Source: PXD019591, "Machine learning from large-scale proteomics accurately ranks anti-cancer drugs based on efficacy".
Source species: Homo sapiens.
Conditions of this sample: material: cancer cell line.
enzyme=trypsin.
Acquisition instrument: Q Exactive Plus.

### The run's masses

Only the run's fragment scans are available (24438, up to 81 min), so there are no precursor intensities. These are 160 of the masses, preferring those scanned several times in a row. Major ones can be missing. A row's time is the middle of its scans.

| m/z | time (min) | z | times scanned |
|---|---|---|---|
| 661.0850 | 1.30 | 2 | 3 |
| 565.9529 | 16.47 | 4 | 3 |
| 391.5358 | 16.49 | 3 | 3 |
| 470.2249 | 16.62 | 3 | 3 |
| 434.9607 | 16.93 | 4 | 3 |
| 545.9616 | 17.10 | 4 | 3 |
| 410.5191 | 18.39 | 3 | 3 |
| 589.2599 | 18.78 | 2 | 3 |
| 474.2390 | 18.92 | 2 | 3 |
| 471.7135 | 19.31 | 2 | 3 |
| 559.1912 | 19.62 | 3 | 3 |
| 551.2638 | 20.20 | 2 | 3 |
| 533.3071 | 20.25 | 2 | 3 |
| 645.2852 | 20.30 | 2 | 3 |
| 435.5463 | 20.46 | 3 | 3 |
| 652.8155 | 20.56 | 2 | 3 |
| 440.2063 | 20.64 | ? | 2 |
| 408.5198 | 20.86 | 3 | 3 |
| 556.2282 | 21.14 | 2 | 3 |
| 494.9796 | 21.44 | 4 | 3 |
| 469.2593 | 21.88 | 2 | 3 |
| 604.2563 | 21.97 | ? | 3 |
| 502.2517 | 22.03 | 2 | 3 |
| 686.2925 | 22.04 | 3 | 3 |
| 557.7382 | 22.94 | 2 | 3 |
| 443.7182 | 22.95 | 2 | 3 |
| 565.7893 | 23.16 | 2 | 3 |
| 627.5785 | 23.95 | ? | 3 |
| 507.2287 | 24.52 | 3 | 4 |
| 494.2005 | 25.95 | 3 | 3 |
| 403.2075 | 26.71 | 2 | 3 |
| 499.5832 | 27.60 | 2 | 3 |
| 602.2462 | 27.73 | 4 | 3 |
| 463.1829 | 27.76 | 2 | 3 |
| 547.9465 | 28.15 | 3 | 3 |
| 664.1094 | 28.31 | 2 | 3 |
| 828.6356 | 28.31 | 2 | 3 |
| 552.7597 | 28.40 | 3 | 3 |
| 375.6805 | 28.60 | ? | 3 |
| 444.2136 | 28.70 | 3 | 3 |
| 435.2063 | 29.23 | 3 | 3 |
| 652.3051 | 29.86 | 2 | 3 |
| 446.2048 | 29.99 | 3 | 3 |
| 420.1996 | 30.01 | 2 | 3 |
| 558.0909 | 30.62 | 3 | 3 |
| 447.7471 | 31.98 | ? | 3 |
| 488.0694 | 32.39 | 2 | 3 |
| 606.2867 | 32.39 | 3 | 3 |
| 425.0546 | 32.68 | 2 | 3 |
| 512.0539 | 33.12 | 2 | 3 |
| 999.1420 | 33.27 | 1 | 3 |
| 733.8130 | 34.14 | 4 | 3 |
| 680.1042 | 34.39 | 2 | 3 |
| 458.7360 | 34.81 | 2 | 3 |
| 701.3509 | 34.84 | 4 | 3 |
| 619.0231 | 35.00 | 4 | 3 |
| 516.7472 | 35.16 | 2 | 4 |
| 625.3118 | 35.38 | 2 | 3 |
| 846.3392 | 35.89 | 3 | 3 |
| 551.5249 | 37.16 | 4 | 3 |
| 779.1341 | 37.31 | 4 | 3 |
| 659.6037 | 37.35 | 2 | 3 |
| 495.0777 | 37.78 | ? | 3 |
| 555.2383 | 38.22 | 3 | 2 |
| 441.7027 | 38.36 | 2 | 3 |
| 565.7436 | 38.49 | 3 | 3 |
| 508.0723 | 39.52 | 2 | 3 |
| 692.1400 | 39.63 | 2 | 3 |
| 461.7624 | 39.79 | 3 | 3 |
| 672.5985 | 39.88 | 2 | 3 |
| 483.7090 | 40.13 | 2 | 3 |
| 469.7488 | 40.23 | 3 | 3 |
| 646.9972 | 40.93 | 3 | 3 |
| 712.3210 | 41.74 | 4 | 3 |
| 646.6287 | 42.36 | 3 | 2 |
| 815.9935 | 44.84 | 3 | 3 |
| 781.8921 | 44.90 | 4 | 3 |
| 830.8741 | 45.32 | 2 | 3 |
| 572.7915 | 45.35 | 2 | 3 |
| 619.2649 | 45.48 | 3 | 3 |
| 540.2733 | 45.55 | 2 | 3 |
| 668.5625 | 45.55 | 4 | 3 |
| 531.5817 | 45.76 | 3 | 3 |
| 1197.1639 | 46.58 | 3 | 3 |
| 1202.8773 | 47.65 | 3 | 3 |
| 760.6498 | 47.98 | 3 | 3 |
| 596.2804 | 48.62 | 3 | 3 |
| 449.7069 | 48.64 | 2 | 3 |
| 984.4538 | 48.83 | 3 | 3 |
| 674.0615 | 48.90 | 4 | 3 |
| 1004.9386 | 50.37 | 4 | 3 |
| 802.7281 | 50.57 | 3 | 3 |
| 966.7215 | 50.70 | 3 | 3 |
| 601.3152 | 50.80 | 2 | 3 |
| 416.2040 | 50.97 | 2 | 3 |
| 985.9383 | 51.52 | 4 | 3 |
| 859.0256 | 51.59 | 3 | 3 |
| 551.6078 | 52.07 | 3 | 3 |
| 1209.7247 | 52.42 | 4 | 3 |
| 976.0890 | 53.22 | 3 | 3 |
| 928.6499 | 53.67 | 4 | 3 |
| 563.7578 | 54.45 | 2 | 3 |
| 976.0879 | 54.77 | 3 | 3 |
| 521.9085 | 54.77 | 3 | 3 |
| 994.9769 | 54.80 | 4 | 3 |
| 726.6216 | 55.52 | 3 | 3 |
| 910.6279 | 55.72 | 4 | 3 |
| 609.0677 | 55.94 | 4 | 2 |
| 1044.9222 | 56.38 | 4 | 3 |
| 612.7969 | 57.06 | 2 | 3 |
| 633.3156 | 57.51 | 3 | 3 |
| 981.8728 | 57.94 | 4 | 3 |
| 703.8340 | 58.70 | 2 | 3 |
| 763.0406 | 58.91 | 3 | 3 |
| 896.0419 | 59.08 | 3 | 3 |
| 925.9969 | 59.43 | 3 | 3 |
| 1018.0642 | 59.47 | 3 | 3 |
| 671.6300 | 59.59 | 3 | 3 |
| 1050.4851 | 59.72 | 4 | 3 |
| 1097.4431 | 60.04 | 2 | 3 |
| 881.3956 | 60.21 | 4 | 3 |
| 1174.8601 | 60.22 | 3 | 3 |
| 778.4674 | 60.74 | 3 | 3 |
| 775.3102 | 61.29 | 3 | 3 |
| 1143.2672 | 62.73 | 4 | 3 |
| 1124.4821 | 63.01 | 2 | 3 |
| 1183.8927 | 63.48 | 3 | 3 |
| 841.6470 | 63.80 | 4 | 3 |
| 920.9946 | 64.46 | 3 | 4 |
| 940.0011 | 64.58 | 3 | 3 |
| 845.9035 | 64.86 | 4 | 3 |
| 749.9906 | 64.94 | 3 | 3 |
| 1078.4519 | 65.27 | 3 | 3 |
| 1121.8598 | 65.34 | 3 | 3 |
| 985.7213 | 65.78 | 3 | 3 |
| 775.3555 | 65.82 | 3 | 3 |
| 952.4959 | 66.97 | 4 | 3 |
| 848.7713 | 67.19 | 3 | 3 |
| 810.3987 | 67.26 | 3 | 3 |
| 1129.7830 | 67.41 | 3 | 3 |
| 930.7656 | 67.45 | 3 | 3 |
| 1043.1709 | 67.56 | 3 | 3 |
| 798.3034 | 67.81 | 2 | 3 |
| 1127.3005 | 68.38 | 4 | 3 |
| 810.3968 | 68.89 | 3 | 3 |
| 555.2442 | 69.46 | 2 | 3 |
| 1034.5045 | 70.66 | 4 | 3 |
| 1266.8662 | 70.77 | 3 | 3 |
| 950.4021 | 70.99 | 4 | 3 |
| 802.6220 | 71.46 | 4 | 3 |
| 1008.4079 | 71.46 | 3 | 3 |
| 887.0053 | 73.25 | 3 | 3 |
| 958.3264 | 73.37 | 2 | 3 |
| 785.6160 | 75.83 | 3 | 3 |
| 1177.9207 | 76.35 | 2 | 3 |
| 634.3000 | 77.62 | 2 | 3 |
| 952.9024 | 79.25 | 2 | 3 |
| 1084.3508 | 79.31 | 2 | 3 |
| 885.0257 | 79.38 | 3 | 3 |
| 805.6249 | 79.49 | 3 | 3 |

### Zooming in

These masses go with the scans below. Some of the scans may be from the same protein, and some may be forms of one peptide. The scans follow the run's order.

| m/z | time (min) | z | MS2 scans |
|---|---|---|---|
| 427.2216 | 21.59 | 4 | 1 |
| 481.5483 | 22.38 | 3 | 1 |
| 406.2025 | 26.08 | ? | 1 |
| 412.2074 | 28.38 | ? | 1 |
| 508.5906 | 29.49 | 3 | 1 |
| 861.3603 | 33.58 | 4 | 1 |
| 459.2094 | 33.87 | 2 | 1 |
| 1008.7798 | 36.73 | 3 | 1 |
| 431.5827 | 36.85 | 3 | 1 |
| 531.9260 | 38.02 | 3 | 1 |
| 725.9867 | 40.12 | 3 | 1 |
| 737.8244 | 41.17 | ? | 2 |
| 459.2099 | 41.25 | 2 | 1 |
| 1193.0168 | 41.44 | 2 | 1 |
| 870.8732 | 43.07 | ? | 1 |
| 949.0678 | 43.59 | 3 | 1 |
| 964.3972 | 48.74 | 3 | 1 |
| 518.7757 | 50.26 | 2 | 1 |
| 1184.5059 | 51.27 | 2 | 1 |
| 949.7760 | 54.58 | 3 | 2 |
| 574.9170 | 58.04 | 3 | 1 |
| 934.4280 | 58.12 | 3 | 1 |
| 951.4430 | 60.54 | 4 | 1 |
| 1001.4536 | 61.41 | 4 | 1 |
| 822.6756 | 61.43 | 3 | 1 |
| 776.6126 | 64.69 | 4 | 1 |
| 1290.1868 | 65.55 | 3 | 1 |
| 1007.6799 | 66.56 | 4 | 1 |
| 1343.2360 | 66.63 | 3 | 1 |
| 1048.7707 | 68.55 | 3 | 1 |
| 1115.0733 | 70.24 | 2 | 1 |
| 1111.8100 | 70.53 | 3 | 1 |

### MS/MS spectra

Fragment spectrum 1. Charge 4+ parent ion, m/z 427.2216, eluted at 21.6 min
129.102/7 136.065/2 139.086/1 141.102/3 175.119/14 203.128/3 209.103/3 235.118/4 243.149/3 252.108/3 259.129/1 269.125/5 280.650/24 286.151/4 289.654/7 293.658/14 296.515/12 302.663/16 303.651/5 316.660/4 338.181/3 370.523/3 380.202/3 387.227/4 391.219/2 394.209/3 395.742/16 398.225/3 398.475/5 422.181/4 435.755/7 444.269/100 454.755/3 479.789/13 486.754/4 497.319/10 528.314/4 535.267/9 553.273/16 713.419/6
Peptide matches: {"ERPTS(+79.97)PAPHRPPKR": "good", "ERPT(+79.97)SPAPHRPPKR": "speculative"}
Too few site-determining ions to place the modification firmly.
From: NAD-dependent protein deacylase sirtuin-6 (SIRT6, Q8N6T7)
Assigned peaks for the leading candidate: 175.12 is y1, 497.32 is y4, 395.74 is y6++, 444.27 is y7++, 296.52 is y7+++, 479.79 is y8++, 528.31 is y9++, 286.15 is b2, 387.23 is y6-NH3++, 435.76 is y7-NH3++, 269.13 is b2-NH3, 553.27 is b5-H3PO4, 235.12 is internal-PH, 391.22 is internal-PHR, 713.42 is internal-PHRPPK

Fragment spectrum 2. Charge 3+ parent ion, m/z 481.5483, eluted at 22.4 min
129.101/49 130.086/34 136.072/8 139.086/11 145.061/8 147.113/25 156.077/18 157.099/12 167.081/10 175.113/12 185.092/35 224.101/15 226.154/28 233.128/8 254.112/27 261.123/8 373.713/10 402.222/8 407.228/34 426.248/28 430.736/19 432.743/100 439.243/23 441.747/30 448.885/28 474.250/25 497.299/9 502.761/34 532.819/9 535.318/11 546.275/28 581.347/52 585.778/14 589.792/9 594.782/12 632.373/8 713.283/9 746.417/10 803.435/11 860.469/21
Peptide matches: {"S(+79.97)PSSGSGGGGPKPYK": "firm"}
From: Zinc finger protein 777 (ZNF777, Q9ULD5)
Assigned peaks: 147.11 is y1, 407.23 is y3, 535.32 is y4, 632.37 is y5, 746.42 is y7, 373.71 is y7++, 803.44 is y8, 402.22 is y8++, 860.47 is y9, 430.74 is y9++, 474.25 is y10++, 502.76 is y11++, 546.28 is y12++, 589.79 is y13++, 129.10 is y1-H2O, 130.09 is y1-NH3, 167.08 is b2-H3PO4, 254.11 is b3-H3PO4, 713.28 is b10-H3PO4, 448.89 is prec-H3PO4+++, 145.06 is internal-SG, 185.09 is internal-PS, 226.15 is internal-PK, 233.13 is internal-PY-CO, 261.12 is internal-PY

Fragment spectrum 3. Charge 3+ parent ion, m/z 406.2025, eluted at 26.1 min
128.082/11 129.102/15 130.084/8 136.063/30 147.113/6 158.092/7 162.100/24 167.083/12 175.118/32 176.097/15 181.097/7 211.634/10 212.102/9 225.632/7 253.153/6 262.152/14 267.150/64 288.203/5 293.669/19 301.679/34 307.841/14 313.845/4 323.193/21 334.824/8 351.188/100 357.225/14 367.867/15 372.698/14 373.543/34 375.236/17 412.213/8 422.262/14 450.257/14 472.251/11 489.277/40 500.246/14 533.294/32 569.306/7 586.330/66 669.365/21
Peptide matches: {"RGHVT(+79.97)PNLSR": "firm"}
From: Protein Aster-A (GRAMD1A, Q96CP6)
Assigned peaks: 175.12 is y1, 262.15 is y2, 375.24 is y3, 489.28 is y4, 586.33 is y5, 293.67 is y5++, 351.19 is b3, 176.10 is b3++, 450.26 is b4, 225.63 is b4++, 158.09 is y1-NH3, 357.23 is y3-H2O, 472.25 is y4-NH3, 569.31 is y5-NH3, 669.37 is y6-H3PO4, 533.29 is b5-H3PO4, 267.15 is b5-H3PO4++, 372.70 is b7-H3PO4++, 323.19 is a3, 422.26 is a4, 373.54 is prec-H3PO4+++, 212.10 is internal-PN

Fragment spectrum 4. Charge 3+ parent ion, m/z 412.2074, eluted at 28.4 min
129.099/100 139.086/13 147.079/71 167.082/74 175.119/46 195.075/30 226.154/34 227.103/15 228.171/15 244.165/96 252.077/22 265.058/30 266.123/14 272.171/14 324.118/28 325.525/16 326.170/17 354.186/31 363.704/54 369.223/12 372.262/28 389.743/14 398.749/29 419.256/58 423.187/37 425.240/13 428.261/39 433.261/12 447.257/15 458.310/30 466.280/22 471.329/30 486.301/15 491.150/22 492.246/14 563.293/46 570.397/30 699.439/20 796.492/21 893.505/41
Peptide matches: {"SSPS(+79.97)PEVVKPK": "fair", "SS(+79.97)PSPEVVKPK": "speculative"}
Too few site-determining ions to place the modification firmly.
From: Probable JmjC domain-containing histone demethylation protein 2C (JMJD1C, Q15652)
Assigned peaks for the leading candidate: 244.17 is y2, 372.26 is y3, 471.33 is y4, 570.40 is y5, 699.44 is y6, 796.49 is y7, 398.75 is y7++, 354.19 is y9+++, 226.15 is y2-H2O, 389.74 is y7-H2O++, 433.26 is y8-H3PO4++, 326.17 is internal-PEV, 425.24 is internal-PEVV, 491.15 is internal-PS(+79.97)PE

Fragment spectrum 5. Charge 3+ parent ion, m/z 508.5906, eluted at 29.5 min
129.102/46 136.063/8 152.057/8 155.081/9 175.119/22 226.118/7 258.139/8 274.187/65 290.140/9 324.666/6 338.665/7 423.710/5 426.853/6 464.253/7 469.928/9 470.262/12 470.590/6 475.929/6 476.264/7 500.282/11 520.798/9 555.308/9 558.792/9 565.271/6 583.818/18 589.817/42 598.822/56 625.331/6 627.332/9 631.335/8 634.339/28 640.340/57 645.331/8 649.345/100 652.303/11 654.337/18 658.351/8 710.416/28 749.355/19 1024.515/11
Peptide matches: {"KTSS(+79.97)SSRPLPEVR": "fair", "KTS(+79.97)SSSRPLPEVR": "speculative"}
Too few site-determining ions to place the modification firmly.
From: SH3 and PX domain-containing protein 2B (SH3PXD2B, A1X283)
Assigned peaks for the leading candidate: 175.12 is y1, 274.19 is y2, 500.28 is y4, 710.42 is y6, 520.80 is y9++, 555.31 is y10-H3PO4++, 598.82 is y11-H3PO4++, 649.35 is y12-H3PO4++, 475.93 is prec-H3PO4+++, 476.26 is prec-H3PO4+++ M+1

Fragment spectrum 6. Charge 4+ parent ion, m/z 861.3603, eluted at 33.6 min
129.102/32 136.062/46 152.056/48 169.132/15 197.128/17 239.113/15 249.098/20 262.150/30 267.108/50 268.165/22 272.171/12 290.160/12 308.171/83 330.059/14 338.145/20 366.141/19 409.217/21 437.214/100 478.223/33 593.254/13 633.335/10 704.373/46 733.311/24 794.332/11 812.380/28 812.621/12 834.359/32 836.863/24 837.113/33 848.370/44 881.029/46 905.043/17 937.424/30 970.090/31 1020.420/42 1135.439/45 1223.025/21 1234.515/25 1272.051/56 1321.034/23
Peptide matches: {"VAHEPVAPPEDKES(+79.97)ESEAKVDGETAS(+79.97)DSESR": "tentative", "VAHEPVAPPEDKESES(+79.97)EAKVDGETAS(+79.97)DSESR": "speculative"}
Too few site-determining ions to place the modification firmly.
From: Phosphatidate cytidylyltransferase 2 (CDS2, O95674)
Assigned peaks for the leading candidate: 262.15 is y2, 478.22 is y4, 593.25 is y5, 308.17 is b3, 437.21 is b4, 633.34 is b6, 704.37 is b7, 848.37 is b15++, 733.31 is y7-H3PO4, 834.36 is y8-H3PO4, 1020.42 is y10-H3PO4, 1135.44 is y11-H3PO4, 1234.52 is y12-H3PO4, 1321.03 is y24-H3PO4++, 290.16 is b3-H2O, 409.22 is a4, 836.86 is prec-H3PO4++++, 169.13 is internal-PV-CO, 197.13 is internal-PV, 239.11 is internal-HE-CO, 249.10 is internal-HE-H2O, 267.11 is internal-HE, 268.17 is internal-PVA, 338.15 is internal-AHE, 837.11 is prec-H3PO4++++ M+1

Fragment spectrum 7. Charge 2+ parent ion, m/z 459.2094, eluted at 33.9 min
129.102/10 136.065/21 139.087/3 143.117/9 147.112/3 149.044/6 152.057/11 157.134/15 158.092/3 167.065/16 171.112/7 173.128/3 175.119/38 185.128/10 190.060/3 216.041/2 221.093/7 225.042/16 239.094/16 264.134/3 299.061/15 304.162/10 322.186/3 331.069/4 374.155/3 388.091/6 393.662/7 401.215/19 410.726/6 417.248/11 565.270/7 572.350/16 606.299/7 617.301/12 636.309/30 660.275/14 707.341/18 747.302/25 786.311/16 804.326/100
Peptide matches: {"IGSY(+79.97)IER": "firm"}
From: Mast/stem cell growth factor receptor Kit (KIT, P10721)
Assigned peaks: 175.12 is y1, 304.16 is y2, 417.25 is y3, 660.28 is y4, 747.30 is y5, 374.16 is y5++, 804.33 is y6, 171.11 is b2, 158.09 is y1-NH3, 786.31 is y6-H2O, 393.66 is y6-H2O++, 143.12 is a2, 331.07 is internal-SY(+79.97), 388.09 is internal-GSY(+79.97), 216.04 is Imm-Y(ph)

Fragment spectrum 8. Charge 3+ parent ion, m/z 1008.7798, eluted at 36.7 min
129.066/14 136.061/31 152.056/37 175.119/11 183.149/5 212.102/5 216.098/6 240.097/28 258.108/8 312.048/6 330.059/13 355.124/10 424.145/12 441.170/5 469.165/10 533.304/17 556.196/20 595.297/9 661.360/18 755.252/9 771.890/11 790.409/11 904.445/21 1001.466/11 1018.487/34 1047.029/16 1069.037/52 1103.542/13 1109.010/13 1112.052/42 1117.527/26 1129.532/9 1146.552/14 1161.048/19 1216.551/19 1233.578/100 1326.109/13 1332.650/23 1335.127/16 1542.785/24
Peptide matches: {"EQDNSESPNGRTS(+79.97)PLVSQNNEQGSTLR": "fair", "EQDNSESPNGRT(+79.97)SPLVSQNNEQGSTLR": "speculative"}
Too few site-determining ions to place the modification firmly.
From: Probable JmjC domain-containing histone demethylation protein 2C (JMJD1C, Q15652)
Assigned peaks for the leading candidate: 175.12 is y1, 533.30 is y5, 661.36 is y6, 790.41 is y7, 904.45 is y8, 1018.49 is y9, 1146.55 is y10, 1233.58 is y11, 1332.65 is y12, 1542.79 is y14, 771.89 is y14++, 258.11 is b2, 1001.47 is y9-NH3, 1129.53 is y10-NH3, 1216.55 is y11-NH3, 1069.04 is y20-H3PO4++, 1109.01 is y20-H2O++, 1335.13 is y25-H3PO4++, 240.10 is b2-H2O, 355.12 is b3-H2O, 469.17 is b4-H2O, 556.20 is b5-H2O, 212.10 is internal-PN, 216.10 is internal-SQ

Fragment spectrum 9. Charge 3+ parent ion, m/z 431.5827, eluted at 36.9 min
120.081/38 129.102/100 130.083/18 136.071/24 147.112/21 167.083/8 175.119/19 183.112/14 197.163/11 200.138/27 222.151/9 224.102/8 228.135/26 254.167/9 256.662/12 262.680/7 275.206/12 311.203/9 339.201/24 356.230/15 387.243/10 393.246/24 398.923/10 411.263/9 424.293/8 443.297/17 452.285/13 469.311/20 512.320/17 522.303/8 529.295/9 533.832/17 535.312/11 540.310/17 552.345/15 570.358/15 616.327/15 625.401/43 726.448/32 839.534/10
Peptide matches: {"KLNLTLS(+79.97)PAKK": "firm"}
From: CASP8-associated protein 2 (CASP8AP2, Q9UKL3)
Assigned peaks: 147.11 is y1, 275.21 is y2, 443.30 is y4, 222.15 is y4++, 356.23 is b3, 469.31 is b4, 570.36 is b5, 129.10 is y1-H2O, 512.32 is y5-H3PO4, 256.66 is y5-H3PO4++, 625.40 is y6-H3PO4, 726.45 is y7-H3PO4, 839.53 is y8-H3PO4, 533.83 is y10-H3PO4++, 339.20 is b3-NH3, 452.29 is b4-NH3, 552.35 is b5-H2O, 398.92 is prec-H3PO4+++, 200.14 is internal-AK, 228.14 is internal-LN

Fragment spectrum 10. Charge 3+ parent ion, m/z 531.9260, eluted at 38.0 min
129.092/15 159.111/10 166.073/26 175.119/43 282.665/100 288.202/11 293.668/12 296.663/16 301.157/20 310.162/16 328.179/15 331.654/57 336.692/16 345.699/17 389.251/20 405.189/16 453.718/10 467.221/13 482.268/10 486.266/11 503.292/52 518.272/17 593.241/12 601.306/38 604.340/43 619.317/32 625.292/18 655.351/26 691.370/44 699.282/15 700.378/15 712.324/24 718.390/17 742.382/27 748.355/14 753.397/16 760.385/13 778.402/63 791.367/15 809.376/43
Peptide matches: {"S(+79.97)PTHLTVSSTNTLR": "fair", "SPT(+79.97)HLTVSSTNTLR": "speculative"}
Too few site-determining ions to place the modification firmly.
From: Probable JmjC domain-containing histone demethylation protein 2C (JMJD1C, Q15652)
Assigned peaks for the leading candidate: 175.12 is y1, 288.20 is y2, 389.25 is y3, 503.29 is y4, 604.34 is y5, 691.37 is y6, 778.40 is y7, 486.27 is y4-NH3, 293.67 is y5-H2O++, 760.39 is y7-H2O, 405.19 is b4-H3PO4, 518.27 is b5-H3PO4, 619.32 is b6-H3PO4, 699.28 is b6-H2O, 310.16 is b6-H3PO4++, 718.39 is b7-H3PO4

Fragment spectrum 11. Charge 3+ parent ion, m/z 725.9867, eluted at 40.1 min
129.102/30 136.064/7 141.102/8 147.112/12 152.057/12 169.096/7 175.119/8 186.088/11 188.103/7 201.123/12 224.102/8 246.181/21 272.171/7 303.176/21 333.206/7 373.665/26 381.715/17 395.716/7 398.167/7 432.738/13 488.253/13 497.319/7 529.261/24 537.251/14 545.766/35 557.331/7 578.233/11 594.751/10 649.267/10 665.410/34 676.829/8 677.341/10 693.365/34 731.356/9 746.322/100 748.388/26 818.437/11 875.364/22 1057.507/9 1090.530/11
Peptide matches: {"RPLEAGS(+79.97)PGQDLEPAC(+57.02)DGAR": "firm"}
From: Fibrosin-1-like protein (FBRSL1, Q9HCM7)
Assigned peaks: 175.12 is y1, 303.18 is y3, 578.23 is y5, 649.27 is y6, 746.32 is y7, 373.67 is y7++, 875.36 is y8, 594.75 is b11++, 693.37 is b7-H3PO4, 395.72 is b8-H3PO4++, 488.25 is b10-H3PO4++, 1090.53 is b11-H3PO4, 545.77 is b11-H3PO4++, 141.10 is internal-PA-CO, 169.10 is internal-PA, 186.09 is internal-GQ, 398.17 is internal-PGQD

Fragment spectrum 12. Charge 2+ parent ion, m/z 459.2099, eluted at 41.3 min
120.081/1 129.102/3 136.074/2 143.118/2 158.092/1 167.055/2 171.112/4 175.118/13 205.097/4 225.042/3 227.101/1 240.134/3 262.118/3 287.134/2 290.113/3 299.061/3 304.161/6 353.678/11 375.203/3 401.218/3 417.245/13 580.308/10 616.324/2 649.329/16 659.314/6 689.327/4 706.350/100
Same precursor as scan 7, but 7 min later. A modification may sit on another residue here, which would move the fragments between the two sites. The peaks in common include that scan's b2, y1, y2 and y3.
Peptide matches: {"IGS(+79.97)YIER": "firm"}
From: Mast/stem cell growth factor receptor Kit (KIT, P10721)
Assigned peaks: 175.12 is y1, 304.16 is y2, 417.25 is y3, 580.31 is y4, 171.11 is b2, 158.09 is y1-NH3, 287.13 is y2-NH3, 649.33 is y5-H3PO4, 706.35 is y6-H3PO4, 353.68 is y6-H3PO4++, 240.13 is b3-H3PO4, 143.12 is a2, 136.07 is Imm-Y

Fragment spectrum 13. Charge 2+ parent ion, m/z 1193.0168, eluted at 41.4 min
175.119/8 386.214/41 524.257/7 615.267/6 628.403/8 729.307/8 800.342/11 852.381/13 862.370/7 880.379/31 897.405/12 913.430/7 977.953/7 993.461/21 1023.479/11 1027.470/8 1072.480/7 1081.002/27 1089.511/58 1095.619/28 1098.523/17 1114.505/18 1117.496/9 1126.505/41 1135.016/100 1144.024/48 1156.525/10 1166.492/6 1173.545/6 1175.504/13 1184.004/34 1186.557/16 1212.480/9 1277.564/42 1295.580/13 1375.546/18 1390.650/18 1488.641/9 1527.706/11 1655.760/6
Peptide matches: {"QISESTNHIYSNLANC(+57.02)S(+79.97)PNR": "firm"}
From: Mast/stem cell growth factor receptor Kit (KIT, P10721)
Assigned peaks: 175.12 is y1, 386.21 is y3, 1212.48 is y10, 1375.55 is y11, 1488.64 is y12, 897.41 is b8, 1173.55 is b10, 615.27 is y5-H3PO4, 729.31 is y6-H3PO4, 800.34 is y7-H3PO4, 913.43 is y8-H3PO4, 1027.47 is y9-H3PO4, 1114.51 is y10-H3PO4, 1277.56 is y11-H3PO4, 1390.65 is y12-H3PO4, 1527.71 is y13-H3PO4, 880.38 is b8-NH3, 993.46 is b9-NH3, 1156.53 is b10-NH3, 1655.76 is b15-NH3, 1144.02 is prec-H3PO4++, 1184.00 is prec-H2O++

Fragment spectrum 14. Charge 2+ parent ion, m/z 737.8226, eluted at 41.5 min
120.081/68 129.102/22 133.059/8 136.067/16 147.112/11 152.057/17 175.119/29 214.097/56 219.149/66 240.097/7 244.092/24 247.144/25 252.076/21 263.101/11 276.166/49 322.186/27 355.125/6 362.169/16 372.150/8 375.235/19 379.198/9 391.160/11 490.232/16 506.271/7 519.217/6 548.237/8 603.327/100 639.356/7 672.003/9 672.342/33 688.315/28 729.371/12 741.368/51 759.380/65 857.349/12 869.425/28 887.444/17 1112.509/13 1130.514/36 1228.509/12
Peptide matches: {"VFDQQSS(+79.97)PMVTR": "good"}
From: Phosphatidylinositol 3,4,5-trisphosphate 5-phosphatase 2 (INPPL1, O15357)
Assigned peaks: 175.12 is y1, 276.17 is y2, 375.24 is y3, 506.27 is y4, 603.33 is y5, 857.35 is y7, 1228.51 is y10, 247.14 is b2, 362.17 is b3, 490.23 is b4, 672.34 is y6-H3PO4, 759.38 is y7-H3PO4, 887.44 is y8-H3PO4, 548.24 is y9-H2O++, 1130.51 is y10-H3PO4, 219.15 is a2, 244.09 is internal-DQ, 263.10 is internal-FD, 372.15 is internal-DQQ, 391.16 is internal-FDQ, 519.22 is internal-FDQQ, 120.08 is Imm-F

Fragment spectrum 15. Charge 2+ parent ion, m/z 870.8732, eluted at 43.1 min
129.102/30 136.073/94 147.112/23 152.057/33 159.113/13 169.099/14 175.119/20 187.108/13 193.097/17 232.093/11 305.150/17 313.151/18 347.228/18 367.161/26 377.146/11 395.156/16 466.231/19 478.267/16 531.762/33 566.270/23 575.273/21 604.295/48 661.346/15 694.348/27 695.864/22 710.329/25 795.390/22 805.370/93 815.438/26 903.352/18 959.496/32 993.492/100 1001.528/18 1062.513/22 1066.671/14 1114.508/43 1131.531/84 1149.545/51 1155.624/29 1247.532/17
Peptide matches: {"VSSGYSS(+79.97)PTTSEMSIK": "firm"}
From: Tetratricopeptide repeat protein 28 (TTC28, Q96AY4)
Assigned peaks: 147.11 is y1, 347.23 is y3, 478.27 is y4, 694.35 is y6, 795.39 is y7, 993.49 is y9, 1247.53 is y11, 187.11 is b2, 129.10 is y1-H2O, 1062.51 is y10-H3PO4, 531.76 is y10-H3PO4++, 1149.55 is y11-H3PO4, 575.27 is y11-H3PO4++, 169.10 is b2-H2O, 313.15 is b4-H2O, 159.11 is a2, 232.09 is internal-SSG, 395.16 is internal-SSGY, 136.07 is Imm-Y

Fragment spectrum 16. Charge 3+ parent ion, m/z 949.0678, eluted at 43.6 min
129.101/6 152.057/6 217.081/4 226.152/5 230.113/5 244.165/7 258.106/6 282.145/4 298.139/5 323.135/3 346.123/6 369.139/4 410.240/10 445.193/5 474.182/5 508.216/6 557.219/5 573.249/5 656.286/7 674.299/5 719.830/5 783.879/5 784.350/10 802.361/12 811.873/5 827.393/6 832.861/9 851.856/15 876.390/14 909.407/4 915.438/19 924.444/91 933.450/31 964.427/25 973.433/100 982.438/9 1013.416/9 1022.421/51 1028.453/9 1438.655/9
Peptide matches: {"VSEEQTQPPS(+79.97)PAGAGMSTAMGRSPS(+79.97)PK": "fair", "VSEEQTQPPSPAGAGMSTAMGRS(+79.97)PS(+79.97)PK": "speculative", "VSEEQTQPPS(+79.97)PAGAGMSTAMGRS(+79.97)PSPK": "speculative"}
Too few site-determining ions to place the modification firmly.
From: Gamma-interferon-inducible protein 16 (IFI16, Q16666), if the peptide is right
Assigned peaks for the leading candidate: 244.17 is y2, 508.22 is y4, 1022.42 is y20++, 445.19 is b4, 573.25 is b5, 674.30 is b6, 802.36 is b7, 129.10 is y1-H2O, 410.24 is y4-H3PO4, 832.86 is y17-H2O++, 876.39 is y18-H3PO4++, 973.43 is y20-H3PO4++, 1013.42 is y20-H2O++, 298.14 is b3-H2O, 656.29 is b6-H2O, 784.35 is b7-H2O, 217.08 is internal-SE, 230.11 is internal-QT, 258.11 is internal-EQ, 346.12 is internal-SEE, 474.18 is internal-SEEQ

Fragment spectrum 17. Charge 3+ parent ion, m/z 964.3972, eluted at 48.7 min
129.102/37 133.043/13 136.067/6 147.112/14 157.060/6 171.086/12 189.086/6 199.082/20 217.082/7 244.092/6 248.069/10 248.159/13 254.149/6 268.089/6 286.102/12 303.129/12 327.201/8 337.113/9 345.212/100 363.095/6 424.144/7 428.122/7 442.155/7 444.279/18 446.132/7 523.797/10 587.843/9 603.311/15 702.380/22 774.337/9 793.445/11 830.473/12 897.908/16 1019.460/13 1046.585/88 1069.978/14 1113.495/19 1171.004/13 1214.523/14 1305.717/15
Peptide matches: {"ESSC(+57.02)SDSTNEY(+79.97)MDMKPGVSYVVPTK": "firm"}
From: Mast/stem cell growth factor receptor Kit (KIT, P10721)
Assigned peaks: 147.11 is y1, 248.16 is y2, 345.21 is y3, 444.28 is y4, 793.45 is y7, 1046.59 is y10, 523.80 is y10++, 587.84 is y11++, 1305.72 is y12, 897.91 is y15++, 1019.46 is y17++, 1069.98 is y18++, 1113.50 is y19++, 1171.00 is y20++, 1214.52 is y21++, 217.08 is b2, 129.10 is y1-H2O, 327.20 is y3-H2O, 286.10 is b3-H2O, 446.13 is b4-H2O, 189.09 is a2, 244.09 is internal-NE, 248.07 is internal-SC(+57.02), 254.15 is internal-PGV, 303.13 is internal-STN, 363.10 is internal-C(+57.02)SD, 603.31 is internal-PGVSYV, 133.04 is Imm-C(cam)

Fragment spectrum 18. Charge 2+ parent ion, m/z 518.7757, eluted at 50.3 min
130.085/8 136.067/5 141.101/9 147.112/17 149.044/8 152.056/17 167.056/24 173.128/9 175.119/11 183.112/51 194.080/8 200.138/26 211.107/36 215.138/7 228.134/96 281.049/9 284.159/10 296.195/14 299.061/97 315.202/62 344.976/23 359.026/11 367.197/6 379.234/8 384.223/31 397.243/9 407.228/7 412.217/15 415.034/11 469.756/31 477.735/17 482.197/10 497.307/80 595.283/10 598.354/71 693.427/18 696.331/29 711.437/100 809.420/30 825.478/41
Peptide matches: {"LNLTLS(+79.97)PAK": "firm"}
From: CASP8-associated protein 2 (CASP8AP2, Q9UKL3)
Assigned peaks: 147.11 is y1, 315.20 is y3, 482.20 is y4, 595.28 is y5, 696.33 is y6, 809.42 is y7, 228.13 is b2, 130.09 is y1-NH3, 384.22 is y4-H3PO4, 497.31 is y5-H3PO4, 598.35 is y6-H3PO4, 711.44 is y7-H3PO4, 825.48 is y8-H3PO4, 211.11 is b2-NH3, 200.14 is a2, 215.14 is internal-LT

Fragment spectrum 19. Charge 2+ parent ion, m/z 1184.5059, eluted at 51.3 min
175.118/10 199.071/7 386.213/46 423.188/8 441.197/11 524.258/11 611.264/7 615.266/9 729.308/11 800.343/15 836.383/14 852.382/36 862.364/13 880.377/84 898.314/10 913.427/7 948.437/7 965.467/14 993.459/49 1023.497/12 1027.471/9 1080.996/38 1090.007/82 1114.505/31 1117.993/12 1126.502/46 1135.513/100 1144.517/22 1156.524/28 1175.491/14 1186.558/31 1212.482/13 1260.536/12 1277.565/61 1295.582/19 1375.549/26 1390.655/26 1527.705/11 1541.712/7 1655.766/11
Against scan 13, the neutral mass is about 17.02 Da lighter. Shared peaks include that scan's y1, y3, y10 and y11. Shifted by that mass: that scan's b8 to 880.38, b10 to 1156.52.
Peptide matches: {"(-17.03)-QISESTNHIYSNLANC(+57.02)S(+79.97)PNR": "firm"}
From: Mast/stem cell growth factor receptor Kit (KIT, P10721)
Assigned peaks: 175.12 is y1, 386.21 is y3, 898.31 is y7, 1212.48 is y10, 1375.55 is y11, 441.20 is b4, 880.38 is b8, 993.46 is b9, 1156.52 is b10, 1541.71 is b14, 1655.77 is b15, 615.27 is y5-H3PO4, 729.31 is y6-H3PO4, 800.34 is y7-H3PO4, 913.43 is y8-H3PO4, 1027.47 is y9-H3PO4, 1114.51 is y10-H3PO4, 1277.57 is y11-H3PO4, 1390.66 is y12-H3PO4, 1527.71 is y13-H3PO4, 423.19 is b4-H2O, 611.26 is b6-H2O, 862.36 is b8-H2O, 852.38 is a8, 965.47 is a9, 1135.51 is prec-H3PO4++, 1175.49 is prec-H2O++

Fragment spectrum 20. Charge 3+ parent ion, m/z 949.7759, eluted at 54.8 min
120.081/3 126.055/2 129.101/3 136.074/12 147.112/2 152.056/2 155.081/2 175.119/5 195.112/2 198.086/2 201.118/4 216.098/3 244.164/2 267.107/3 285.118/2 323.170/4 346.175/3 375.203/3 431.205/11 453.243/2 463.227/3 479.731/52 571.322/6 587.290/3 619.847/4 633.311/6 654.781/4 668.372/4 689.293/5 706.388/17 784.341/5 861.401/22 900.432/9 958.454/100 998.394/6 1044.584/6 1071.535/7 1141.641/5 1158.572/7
Peptide matches: {"LSYPPHSVS(+79.97)PTDINTSLPPMSSFHR": "tentative", "LSYPPHS(+79.97)VSPTDINTSLPPMSSFHR": "speculative", "LS(+79.97)YPPHSVSPTDINTSLPPMSSFHR": "speculative"}
Too few site-determining ions to place the modification firmly.
From: Transcription factor 12 (TCF12, Q99081)
Assigned peaks for the leading candidate: 175.12 is y1, 633.31 is y5, 861.40 is y7, 431.21 is y7++, 958.45 is y8, 479.73 is y8++, 1071.54 is y9, 1158.57 is y10, 900.43 is y16++, 346.18 is b3-H2O, 195.11 is internal-PP, 198.09 is internal-NT-H2O, 216.10 is internal-NT, 120.08 is Imm-F, 136.07 is Imm-Y

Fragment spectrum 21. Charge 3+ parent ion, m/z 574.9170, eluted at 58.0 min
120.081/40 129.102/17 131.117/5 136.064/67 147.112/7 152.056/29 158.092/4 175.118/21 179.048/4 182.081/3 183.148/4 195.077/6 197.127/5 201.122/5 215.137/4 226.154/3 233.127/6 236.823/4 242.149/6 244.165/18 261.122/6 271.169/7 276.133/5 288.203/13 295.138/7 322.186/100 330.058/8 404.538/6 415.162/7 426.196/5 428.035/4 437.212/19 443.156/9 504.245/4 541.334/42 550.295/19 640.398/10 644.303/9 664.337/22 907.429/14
Peptide matches: {"LQDS(+79.97)FASETNLDFR": "tentative", "LQDSFAS(+79.97)ETNLDFR": "speculative", "LQDSFASET(+79.97)NLDFR": "speculative"}
Too few site-determining ions to place the modification firmly.
From: Nuclear pore complex protein Nup205 (NUP205, Q92621)
Assigned peaks for the leading candidate: 175.12 is y1, 322.19 is y2, 437.21 is y3, 550.30 is y4, 664.34 is y5, 242.15 is b2, 158.09 is y1-NH3, 426.20 is b4-H3PO4, 644.30 is b6-H3PO4, 120.08 is Imm-F

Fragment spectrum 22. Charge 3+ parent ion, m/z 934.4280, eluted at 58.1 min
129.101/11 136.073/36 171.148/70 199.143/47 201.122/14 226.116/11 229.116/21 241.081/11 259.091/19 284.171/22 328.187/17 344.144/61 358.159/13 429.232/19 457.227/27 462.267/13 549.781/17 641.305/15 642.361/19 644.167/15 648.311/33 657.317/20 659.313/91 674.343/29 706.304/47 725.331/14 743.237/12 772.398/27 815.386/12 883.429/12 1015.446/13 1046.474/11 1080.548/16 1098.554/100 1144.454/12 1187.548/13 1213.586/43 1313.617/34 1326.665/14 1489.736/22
Peptide matches: {"VVEEIN(+0.98)GNNY(+79.97)VYIDPTQLPYDHK": "fair", "VVEEINGNN(+0.98)Y(+79.97)VYIDPTQLPYDHK": "speculative", "VVEEINGN(+0.98)NY(+79.97)VYIDPTQLPYDHK": "speculative"}
From: Mast/stem cell growth factor receptor Kit (KIT, P10721)
Assigned peaks for the leading candidate: 284.17 is y2, 659.31 is y5, 772.40 is y6, 1098.55 is y9, 549.78 is y9++, 1213.59 is y10, 1326.67 is y11, 1489.74 is y12, 199.14 is b2, 328.19 is b3, 457.23 is b4, 129.10 is y1-H2O, 641.31 is y5-H2O, 883.43 is y7-NH3, 1080.55 is y9-H2O, 725.33 is b7-NH3, 171.15 is a2, 429.23 is a4, 201.12 is internal-VE-CO, 229.12 is internal-VE, 241.08 is internal-EE-H2O, 259.09 is internal-EE, 358.16 is internal-VEE, 136.07 is Imm-Y

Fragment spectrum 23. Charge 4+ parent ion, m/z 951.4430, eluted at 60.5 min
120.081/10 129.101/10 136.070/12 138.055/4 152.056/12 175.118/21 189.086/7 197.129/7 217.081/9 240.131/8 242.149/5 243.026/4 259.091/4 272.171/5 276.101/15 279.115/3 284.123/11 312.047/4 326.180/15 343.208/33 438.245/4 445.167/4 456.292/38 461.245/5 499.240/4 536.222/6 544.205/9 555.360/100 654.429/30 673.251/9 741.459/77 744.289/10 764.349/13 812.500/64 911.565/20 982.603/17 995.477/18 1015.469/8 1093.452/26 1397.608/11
Peptide matches: {"SENNS(+79.97)SNSDIVHVEKEEVPEGMEEAAVASVVLPAR": "speculative", "SENNSS(+79.97)NSDIVHVEKEEVPEGMEEAAVASVVLPAR": "speculative", "SENNSSNS(+79.97)DIVHVEKEEVPEGMEEAAVASVVLPAR": "speculative"}
Too few site-determining ions to place the modification firmly.
From: Bcl-2-like protein 13 (BCL2L13, Q9BXK5)
Assigned peaks for the leading candidate: 175.12 is y1, 343.21 is y3, 456.29 is y4, 555.36 is y5, 654.43 is y6, 741.46 is y7, 812.50 is y8, 911.57 is y9, 982.60 is y10, 217.08 is b2, 445.17 is b4, 326.18 is y3-NH3, 1397.61 is b26-H3PO4++, 189.09 is a2, 197.13 is internal-VP, 242.15 is internal-AAV, 259.09 is internal-EE, 284.12 is internal-PEG, 544.21 is internal-PEGME, 673.25 is internal-PEGMEE

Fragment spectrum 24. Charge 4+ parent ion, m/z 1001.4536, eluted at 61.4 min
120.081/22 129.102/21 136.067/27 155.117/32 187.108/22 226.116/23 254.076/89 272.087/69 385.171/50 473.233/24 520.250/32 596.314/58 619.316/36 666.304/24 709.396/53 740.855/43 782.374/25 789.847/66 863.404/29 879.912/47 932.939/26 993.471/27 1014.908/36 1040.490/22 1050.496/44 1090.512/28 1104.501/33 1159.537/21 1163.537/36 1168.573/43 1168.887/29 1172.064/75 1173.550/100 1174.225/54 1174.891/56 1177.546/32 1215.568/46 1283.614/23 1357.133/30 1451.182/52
Peptide matches: {"DSS(+79.97)LPGDLHVTSGPESPFNNIFNDVDKSEDLPSHQK": "speculative", "DS(+79.97)SLPGDLHVTSGPESPFNNIFNDVDKSEDLPSHQK": "speculative", "DSSLPGDLHVTSGPES(+79.97)PFNNIFNDVDKSEDLPSHQK": "speculative", "DSSLPGDLHVTS(+79.97)GPESPFNNIFNDVDKSEDLPSHQK": "speculative"}
Too few site-determining ions to place the modification firmly.
From: Serine/threonine-protein kinase LMTK2 (LMTK2, Q8IWU2)
Assigned peaks for the leading candidate: 596.31 is y5, 709.40 is y6, 1040.49 is y9, 1168.57 is y10, 1283.61 is y11, 879.91 is y15++, 993.47 is y17++, 1050.50 is y18++, 1174.23 is y32+++, 129.10 is y1-H2O, 740.86 is y13-NH3++, 1163.54 is y20-H2O++, 272.09 is b3-H3PO4, 385.17 is b4-H3PO4, 520.25 is internal-PGDLH, 619.32 is internal-PGDLHV, 120.08 is Imm-F

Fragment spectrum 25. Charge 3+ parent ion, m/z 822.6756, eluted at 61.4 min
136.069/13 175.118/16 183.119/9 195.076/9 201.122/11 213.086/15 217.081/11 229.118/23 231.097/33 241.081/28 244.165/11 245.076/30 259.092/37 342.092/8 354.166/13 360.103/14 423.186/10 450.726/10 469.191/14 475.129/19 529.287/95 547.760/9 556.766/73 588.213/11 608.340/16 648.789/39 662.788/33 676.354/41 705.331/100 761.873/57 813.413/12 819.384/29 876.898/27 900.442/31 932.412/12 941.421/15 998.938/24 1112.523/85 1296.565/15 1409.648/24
Peptide matches: {"EELDEDDIIS(+79.97)DPDSHFPAWR": "firm"}
From: Putative RNA polymerase II subunit B1 CTD phosphatase RPAP2 (RPAP2, Q8IXW5)
Assigned peaks: 175.12 is y1, 529.29 is y4, 676.35 is y5, 813.41 is y6, 900.44 is y7, 450.73 is y7++, 1112.52 is y9, 556.77 is y9++, 259.09 is b2, 547.76 is y9-H2O++, 1296.57 is y11-H3PO4, 648.79 is y11-H3PO4++, 1409.65 is y12-H3PO4, 705.33 is y12-H3PO4++, 761.87 is y13-H3PO4++, 819.38 is y14-H3PO4++, 876.90 is y15-H3PO4++, 941.42 is y16-H3PO4++, 998.94 is y17-H3PO4++, 241.08 is b2-H2O, 354.17 is b3-H2O, 469.19 is b4-H2O, 231.10 is a2, 201.12 is internal-LD-CO, 213.09 is internal-DP, 217.08 is internal-DE-CO, 229.12 is internal-LD, 245.08 is internal-DE, 342.09 is internal-DED-H2O, 360.10 is internal-DED, 475.13 is internal-DEDD

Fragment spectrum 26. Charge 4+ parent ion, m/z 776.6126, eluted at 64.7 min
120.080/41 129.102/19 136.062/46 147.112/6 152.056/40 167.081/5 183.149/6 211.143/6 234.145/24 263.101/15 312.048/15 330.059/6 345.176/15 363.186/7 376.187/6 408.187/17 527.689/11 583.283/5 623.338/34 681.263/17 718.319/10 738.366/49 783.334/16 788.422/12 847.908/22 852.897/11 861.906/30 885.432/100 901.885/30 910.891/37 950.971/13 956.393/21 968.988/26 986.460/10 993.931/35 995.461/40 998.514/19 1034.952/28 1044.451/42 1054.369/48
Peptide matches: {"IRS(+79.97)EDEEDLGNARPSAPSTLFDFLESK": "good"}
From: Tudor domain-containing protein 3 (TDRD3, Q9H7E2)
Assigned peaks: 147.11 is y1, 234.15 is y2, 363.19 is y3, 623.34 is y5, 738.37 is y6, 885.43 is y7, 998.51 is y8, 968.99 is y18++, 681.26 is b5, 1054.37 is b8, 527.69 is b8++, 783.33 is b13++, 910.89 is b16++, 129.10 is y1-H2O, 345.18 is y3-H2O, 583.28 is b5-H3PO4, 956.39 is b8-H3PO4, 861.91 is b16-H3PO4++, 901.89 is b16-H2O++, 993.93 is b18-H2O++, 1044.45 is b19-H2O++, 263.10 is internal-FD, 376.19 is internal-LFD, 120.08 is Imm-F

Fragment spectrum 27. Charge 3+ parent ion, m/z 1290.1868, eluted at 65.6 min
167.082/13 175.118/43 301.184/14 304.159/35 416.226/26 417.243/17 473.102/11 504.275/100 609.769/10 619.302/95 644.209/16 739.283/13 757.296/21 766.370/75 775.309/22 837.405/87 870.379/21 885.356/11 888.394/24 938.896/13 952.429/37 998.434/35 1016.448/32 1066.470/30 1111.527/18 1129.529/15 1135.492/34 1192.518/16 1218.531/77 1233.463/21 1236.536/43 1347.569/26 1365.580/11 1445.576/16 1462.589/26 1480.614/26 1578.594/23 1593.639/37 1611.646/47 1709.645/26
Peptide matches: {"LSGEGDTDLGALSNDGSDDGPSVMDETS(+79.97)NDAFDSLER": "firm"}
From: Zinc finger protein 609 (ZNF609, O15014)
Assigned peaks: 175.12 is y1, 304.16 is y2, 417.24 is y3, 504.28 is y4, 619.30 is y5, 766.37 is y6, 837.41 is y7, 952.43 is y8, 1066.47 is y9, 1233.46 is y10, 1578.59 is y13, 1709.65 is y14, 775.31 is b8, 888.39 is b9, 1016.45 is b11, 1129.53 is b12, 1135.49 is y10-H3PO4, 1236.54 is y11-H3PO4, 1365.58 is y12-H3PO4, 1480.61 is y13-H3PO4, 1611.65 is y14-H3PO4, 757.30 is b8-H2O, 870.38 is b9-H2O, 998.43 is b11-H2O, 1111.53 is b12-H2O

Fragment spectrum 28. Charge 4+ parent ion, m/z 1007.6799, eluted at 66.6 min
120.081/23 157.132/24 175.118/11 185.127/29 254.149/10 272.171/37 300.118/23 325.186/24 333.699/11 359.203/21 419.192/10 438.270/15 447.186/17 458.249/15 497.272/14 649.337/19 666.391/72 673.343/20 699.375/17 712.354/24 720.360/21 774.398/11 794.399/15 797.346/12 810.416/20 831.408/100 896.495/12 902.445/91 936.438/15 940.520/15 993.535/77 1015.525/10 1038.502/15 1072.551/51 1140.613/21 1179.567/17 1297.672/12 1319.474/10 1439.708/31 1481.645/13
Peptide matches: {"ALASIYSPDHSSNNFS(+79.97)SS(+79.97)PSTPVGS(+79.97)PQGLAGTSQWPR": "tentative", "ALASIYSPDHSSNNFSS(+79.97)S(+79.97)PSTPVGS(+79.97)PQGLAGTSQWPR": "speculative", "ALASIYSPDHSSNNFS(+79.97)S(+79.97)SPSTPVGS(+79.97)PQGLAGTSQWPR": "speculative"}
Too few site-determining ions to place the modification firmly.
From: Transcription factor E2-alpha (TCF3, P15923)
Assigned peaks for the leading candidate: 175.12 is y1, 272.17 is y2, 458.25 is y3, 673.34 is y5, 774.40 is y6, 831.41 is y7, 902.45 is y8, 1015.53 is y9, 1072.55 is y10, 1297.67 is y12, 649.34 is y12++, 185.13 is b2, 712.35 is y14-H3PO4++, 810.42 is y16-H3PO4++, 325.19 is b4-H2O, 438.27 is b5-H2O, 157.13 is a2, 254.15 is internal-PVG, 300.12 is internal-SPD, 120.08 is Imm-F

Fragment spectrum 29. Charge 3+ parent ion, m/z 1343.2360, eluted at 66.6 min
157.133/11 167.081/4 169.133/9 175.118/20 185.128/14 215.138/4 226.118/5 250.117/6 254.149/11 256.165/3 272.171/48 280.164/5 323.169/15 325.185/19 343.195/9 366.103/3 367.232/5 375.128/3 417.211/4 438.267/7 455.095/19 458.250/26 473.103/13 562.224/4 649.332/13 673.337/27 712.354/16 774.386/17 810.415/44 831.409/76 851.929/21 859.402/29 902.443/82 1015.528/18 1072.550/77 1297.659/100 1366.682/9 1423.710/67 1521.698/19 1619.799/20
Peptide matches: {"ALASIYS(+79.97)PDHSSNNFSSS(+79.97)PSTPVGS(+79.97)PQGLAGTSQWPR": "speculative", "ALASIYS(+79.97)PDHSSNNFSS(+79.97)SPSTPVGS(+79.97)PQGLAGTSQWPR": "speculative", "ALASIYS(+79.97)PDHSSNNFS(+79.97)SSPSTPVGS(+79.97)PQGLAGTSQWPR": "speculative", "ALASIYS(+79.97)PDHS(+79.97)SNNFSSSPSTPVGS(+79.97)PQGLAGTSQWPR": "speculative"}
Too few site-determining ions to place the modification firmly.
From: Transcription factor E2-alpha (TCF3, P15923), if the peptide is right
Assigned peaks for the leading candidate: 175.12 is y1, 272.17 is y2, 458.25 is y3, 673.34 is y5, 774.39 is y6, 831.41 is y7, 902.44 is y8, 1015.53 is y9, 1072.55 is y10, 1297.66 is y12, 649.33 is y12++, 859.40 is y16++, 185.13 is b2, 256.17 is b3, 343.20 is b4, 1366.68 is y13-H3PO4, 1423.71 is y14-H3PO4, 712.35 is y14-H3PO4++, 810.42 is y16-H3PO4++, 325.19 is b4-H2O, 438.27 is b5-H2O, 157.13 is a2, 226.12 is internal-PQ, 254.15 is internal-PVG

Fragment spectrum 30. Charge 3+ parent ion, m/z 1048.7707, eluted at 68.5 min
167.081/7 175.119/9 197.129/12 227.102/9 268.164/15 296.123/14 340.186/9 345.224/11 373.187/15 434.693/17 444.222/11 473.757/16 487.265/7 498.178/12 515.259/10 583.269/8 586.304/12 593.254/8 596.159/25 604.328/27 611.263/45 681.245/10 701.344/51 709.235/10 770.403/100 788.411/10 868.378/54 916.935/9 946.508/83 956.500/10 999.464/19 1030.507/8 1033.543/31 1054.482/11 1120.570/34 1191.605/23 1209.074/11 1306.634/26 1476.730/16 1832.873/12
Peptide matches: {"LTALNDSSLDLSMDSDNS(+79.97)MSVPS(+79.97)PTSATK": "speculative", "LTALNDSSLDLS(+79.97)MDSDNSMSVPS(+79.97)PTSATK": "speculative", "LTALNDSSLDLSMDS(+79.97)DNSMSVPS(+79.97)PTSATK": "speculative"}
Too few site-determining ions to place the modification firmly.
From: Poly(A) polymerase alpha (PAPOLA, P51003), if the peptide is right
Assigned peaks for the leading candidate: 604.33 is y6, 868.38 is y8, 434.69 is y8++, 1054.48 is y10, 1030.51 is b10, 770.40 is y8-H3PO4, 956.50 is y10-H3PO4, 197.13 is b2-H2O, 268.16 is b3-H2O

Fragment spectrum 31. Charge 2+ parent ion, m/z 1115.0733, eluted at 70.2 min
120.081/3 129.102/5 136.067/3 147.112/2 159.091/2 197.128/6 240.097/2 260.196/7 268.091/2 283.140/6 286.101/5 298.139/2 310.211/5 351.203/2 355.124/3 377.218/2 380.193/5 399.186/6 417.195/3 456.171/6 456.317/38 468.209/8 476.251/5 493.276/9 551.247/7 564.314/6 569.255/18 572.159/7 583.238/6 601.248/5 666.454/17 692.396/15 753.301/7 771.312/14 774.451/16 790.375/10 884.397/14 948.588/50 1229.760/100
Peptide matches: {"TSS(+79.97)TDLSDIPALPANPIPVIK": "speculative", "TS(+79.97)STDLSDIPALPANPIPVIK": "speculative", "TSST(+79.97)DLSDIPALPANPIPVIK": "speculative", "T(+79.97)SSTDLSDIPALPANPIPVIK": "speculative"}
Too few site-determining ions to place the modification firmly.
From: Poly(A) polymerase alpha (PAPOLA, P51003)
Assigned peaks for the leading candidate: 147.11 is y1, 260.20 is y2, 456.32 is y4, 666.45 is y6, 948.59 is y9, 1229.76 is y12, 572.16 is b5, 129.10 is y1-H2O, 197.13 is internal-PV, 283.14 is internal-PAN, 310.21 is internal-IPV, 380.19 is internal-PANP, 417.20 is internal-TDLS, 493.28 is internal-PANPI, 564.31 is internal-PALPAN

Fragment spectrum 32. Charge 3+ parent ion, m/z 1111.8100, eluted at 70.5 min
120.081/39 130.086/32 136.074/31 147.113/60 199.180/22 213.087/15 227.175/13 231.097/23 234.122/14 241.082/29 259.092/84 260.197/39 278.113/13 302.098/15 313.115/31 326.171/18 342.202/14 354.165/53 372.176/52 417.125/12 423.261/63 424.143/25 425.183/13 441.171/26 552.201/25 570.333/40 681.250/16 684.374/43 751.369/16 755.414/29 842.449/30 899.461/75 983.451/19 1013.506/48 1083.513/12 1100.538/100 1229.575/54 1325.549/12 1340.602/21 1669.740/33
Peptide matches: {"EELLDGEDYNFLQGAS(+79.97)DQESNGSANFYIK": "firm"}
From: MBT domain-containing protein 1 (MBTD1, Q05BQ5)
Assigned peaks: 147.11 is y1, 260.20 is y2, 423.26 is y3, 570.33 is y4, 684.37 is y5, 755.41 is y6, 842.45 is y7, 899.46 is y8, 1013.51 is y9, 1100.54 is y10, 1229.58 is y11, 259.09 is b2, 372.18 is b3, 1325.55 is b11, 130.09 is y1-NH3, 1083.51 is y10-NH3, 1340.60 is y12-NH3, 1669.74 is y16-H3PO4, 241.08 is b2-H2O, 354.17 is b3-H2O, 231.10 is a2, 199.18 is internal-LL-CO, 227.18 is internal-LL, 278.11 is internal-YN, 302.10 is internal-DGE, 342.20 is internal-LLD, 417.13 is internal-DGED, 425.18 is internal-YNF, 120.08 is Imm-F, 136.07 is Imm-Y

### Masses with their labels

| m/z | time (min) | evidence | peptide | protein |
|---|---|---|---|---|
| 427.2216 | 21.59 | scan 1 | ERPTS(+79.97)PAPHRPPKR (site uncertain) | SIRT6 |
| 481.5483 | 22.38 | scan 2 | S(+79.97)PSSGSGGGGPKPYK | ZNF777 |
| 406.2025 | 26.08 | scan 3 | RGHVT(+79.97)PNLSR | GRAMD1A |
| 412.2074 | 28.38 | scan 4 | SSPS(+79.97)PEVVKPK (site uncertain) | JMJD1C |
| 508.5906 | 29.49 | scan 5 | KTSS(+79.97)SSRPLPEVR (site uncertain) | SH3PXD2B |
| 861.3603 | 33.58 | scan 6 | VAHEPVAPPEDKES(+79.97)ESEAKVDGETAS(+79.97)DSESR (site uncertain) | CDS2 |
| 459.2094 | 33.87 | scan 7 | IGSY(+79.97)IER | KIT |
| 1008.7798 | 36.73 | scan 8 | EQDNSESPNGRTS(+79.97)PLVSQNNEQGSTLR (site uncertain) | JMJD1C |
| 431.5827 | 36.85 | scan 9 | KLNLTLS(+79.97)PAKK | CASP8AP2 |
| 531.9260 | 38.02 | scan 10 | S(+79.97)PTHLTVSSTNTLR (site uncertain) | JMJD1C |
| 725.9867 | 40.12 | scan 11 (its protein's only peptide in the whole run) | RPLEAGS(+79.97)PGQDLEPAC(+57.02)DGAR | FBRSL1 (rests on one peptide) |
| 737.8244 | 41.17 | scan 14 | VFDQQSS(+79.97)PMVTR | INPPL1 |
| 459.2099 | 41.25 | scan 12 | IGS(+79.97)YIER | KIT |
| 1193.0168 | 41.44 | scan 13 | QISESTNHIYSNLANC(+57.02)S(+79.97)PNR | KIT |
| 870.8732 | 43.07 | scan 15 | VSSGYSS(+79.97)PTTSEMSIK | TTC28 |
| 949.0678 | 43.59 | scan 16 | VSEEQTQPPS(+79.97)PAGAGMSTAMGRSPS(+79.97)PK (uncertain) | IFI16, if the peptide is right |
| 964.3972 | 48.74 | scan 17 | ESSC(+57.02)SDSTNEY(+79.97)MDMKPGVSYVVPTK | KIT |
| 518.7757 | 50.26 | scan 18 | LNLTLS(+79.97)PAK | CASP8AP2 |
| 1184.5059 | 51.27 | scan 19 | (-17.03)-QISESTNHIYSNLANC(+57.02)S(+79.97)PNR | KIT |
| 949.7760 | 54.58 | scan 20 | LSYPPHSVS(+79.97)PTDINTSLPPMSSFHR (site uncertain) | TCF12 |
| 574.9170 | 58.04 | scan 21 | LQDS(+79.97)FASETNLDFR (site uncertain) | NUP205 |
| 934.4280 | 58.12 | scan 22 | VVEEIN(+0.98)GNNY(+79.97)VYIDPTQLPYDHK (uncertain) | KIT |
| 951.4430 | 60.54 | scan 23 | SENNS(+79.97)SNSDIVHVEKEEVPEGMEEAAVASVVLPAR (site uncertain) | BCL2L13 |
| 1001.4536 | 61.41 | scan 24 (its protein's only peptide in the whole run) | DSS(+79.97)LPGDLHVTSGPESPFNNIFNDVDKSEDLPSHQK (site uncertain) | LMTK2 (rests on one peptide) |
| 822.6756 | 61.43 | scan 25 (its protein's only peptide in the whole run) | EELDEDDIIS(+79.97)DPDSHFPAWR | RPAP2 (rests on one peptide) |
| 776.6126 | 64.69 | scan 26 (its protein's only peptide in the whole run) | IRS(+79.97)EDEEDLGNARPSAPSTLFDFLESK | TDRD3 (rests on one peptide) |
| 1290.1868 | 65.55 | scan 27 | LSGEGDTDLGALSNDGSDDGPSVMDETS(+79.97)NDAFDSLER | ZNF609 |
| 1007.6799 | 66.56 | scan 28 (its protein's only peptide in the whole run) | ALASIYSPDHSSNNFS(+79.97)SS(+79.97)PSTPVGS(+79.97)PQGLAGTSQWPR (site uncertain) | TCF3 (rests on one peptide) |
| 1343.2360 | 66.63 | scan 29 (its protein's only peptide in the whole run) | ALASIYS(+79.97)PDHSSNNFSSS(+79.97)PSTPVGS(+79.97)PQGLAGTSQWPR (only a guess) | TCF3, if the peptide is right (rests on one peptide) |
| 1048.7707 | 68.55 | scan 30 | LTALNDSSLDLSMDSDNS(+79.97)MSVPS(+79.97)PTSATK (only a guess) | PAPOLA, if the peptide is right |
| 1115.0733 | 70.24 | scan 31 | TSS(+79.97)TDLSDIPALPANPIPVIK (site uncertain) | PAPOLA |
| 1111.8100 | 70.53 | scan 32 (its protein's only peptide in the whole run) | EELLDGEDYNFLQGAS(+79.97)DQESNGSANFYIK | MBTD1 (rests on one peptide) |

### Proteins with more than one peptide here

- Scans 4, 8 and 10: 3 peptides of Probable JmjC domain-containing histone demethylation protein 2C (JMJD1C, Q15652). These scans cover residues 638-648, 1185-1198 and 2041-2067 of its 2540 residues.
- Scans 7, 12, 13, 17, 19 and 22: 4 peptides of Mast/stem cell growth factor receptor Kit (KIT, P10721). These scans cover residues 559-581, 711-735, 744-750 and 927-946 of its 976 residues.
- Scans 9 and 18: 2 peptides of CASP8-associated protein 2 (CASP8AP2, Q9UKL3). These scans cover residues 561-571 of its 1982 residues.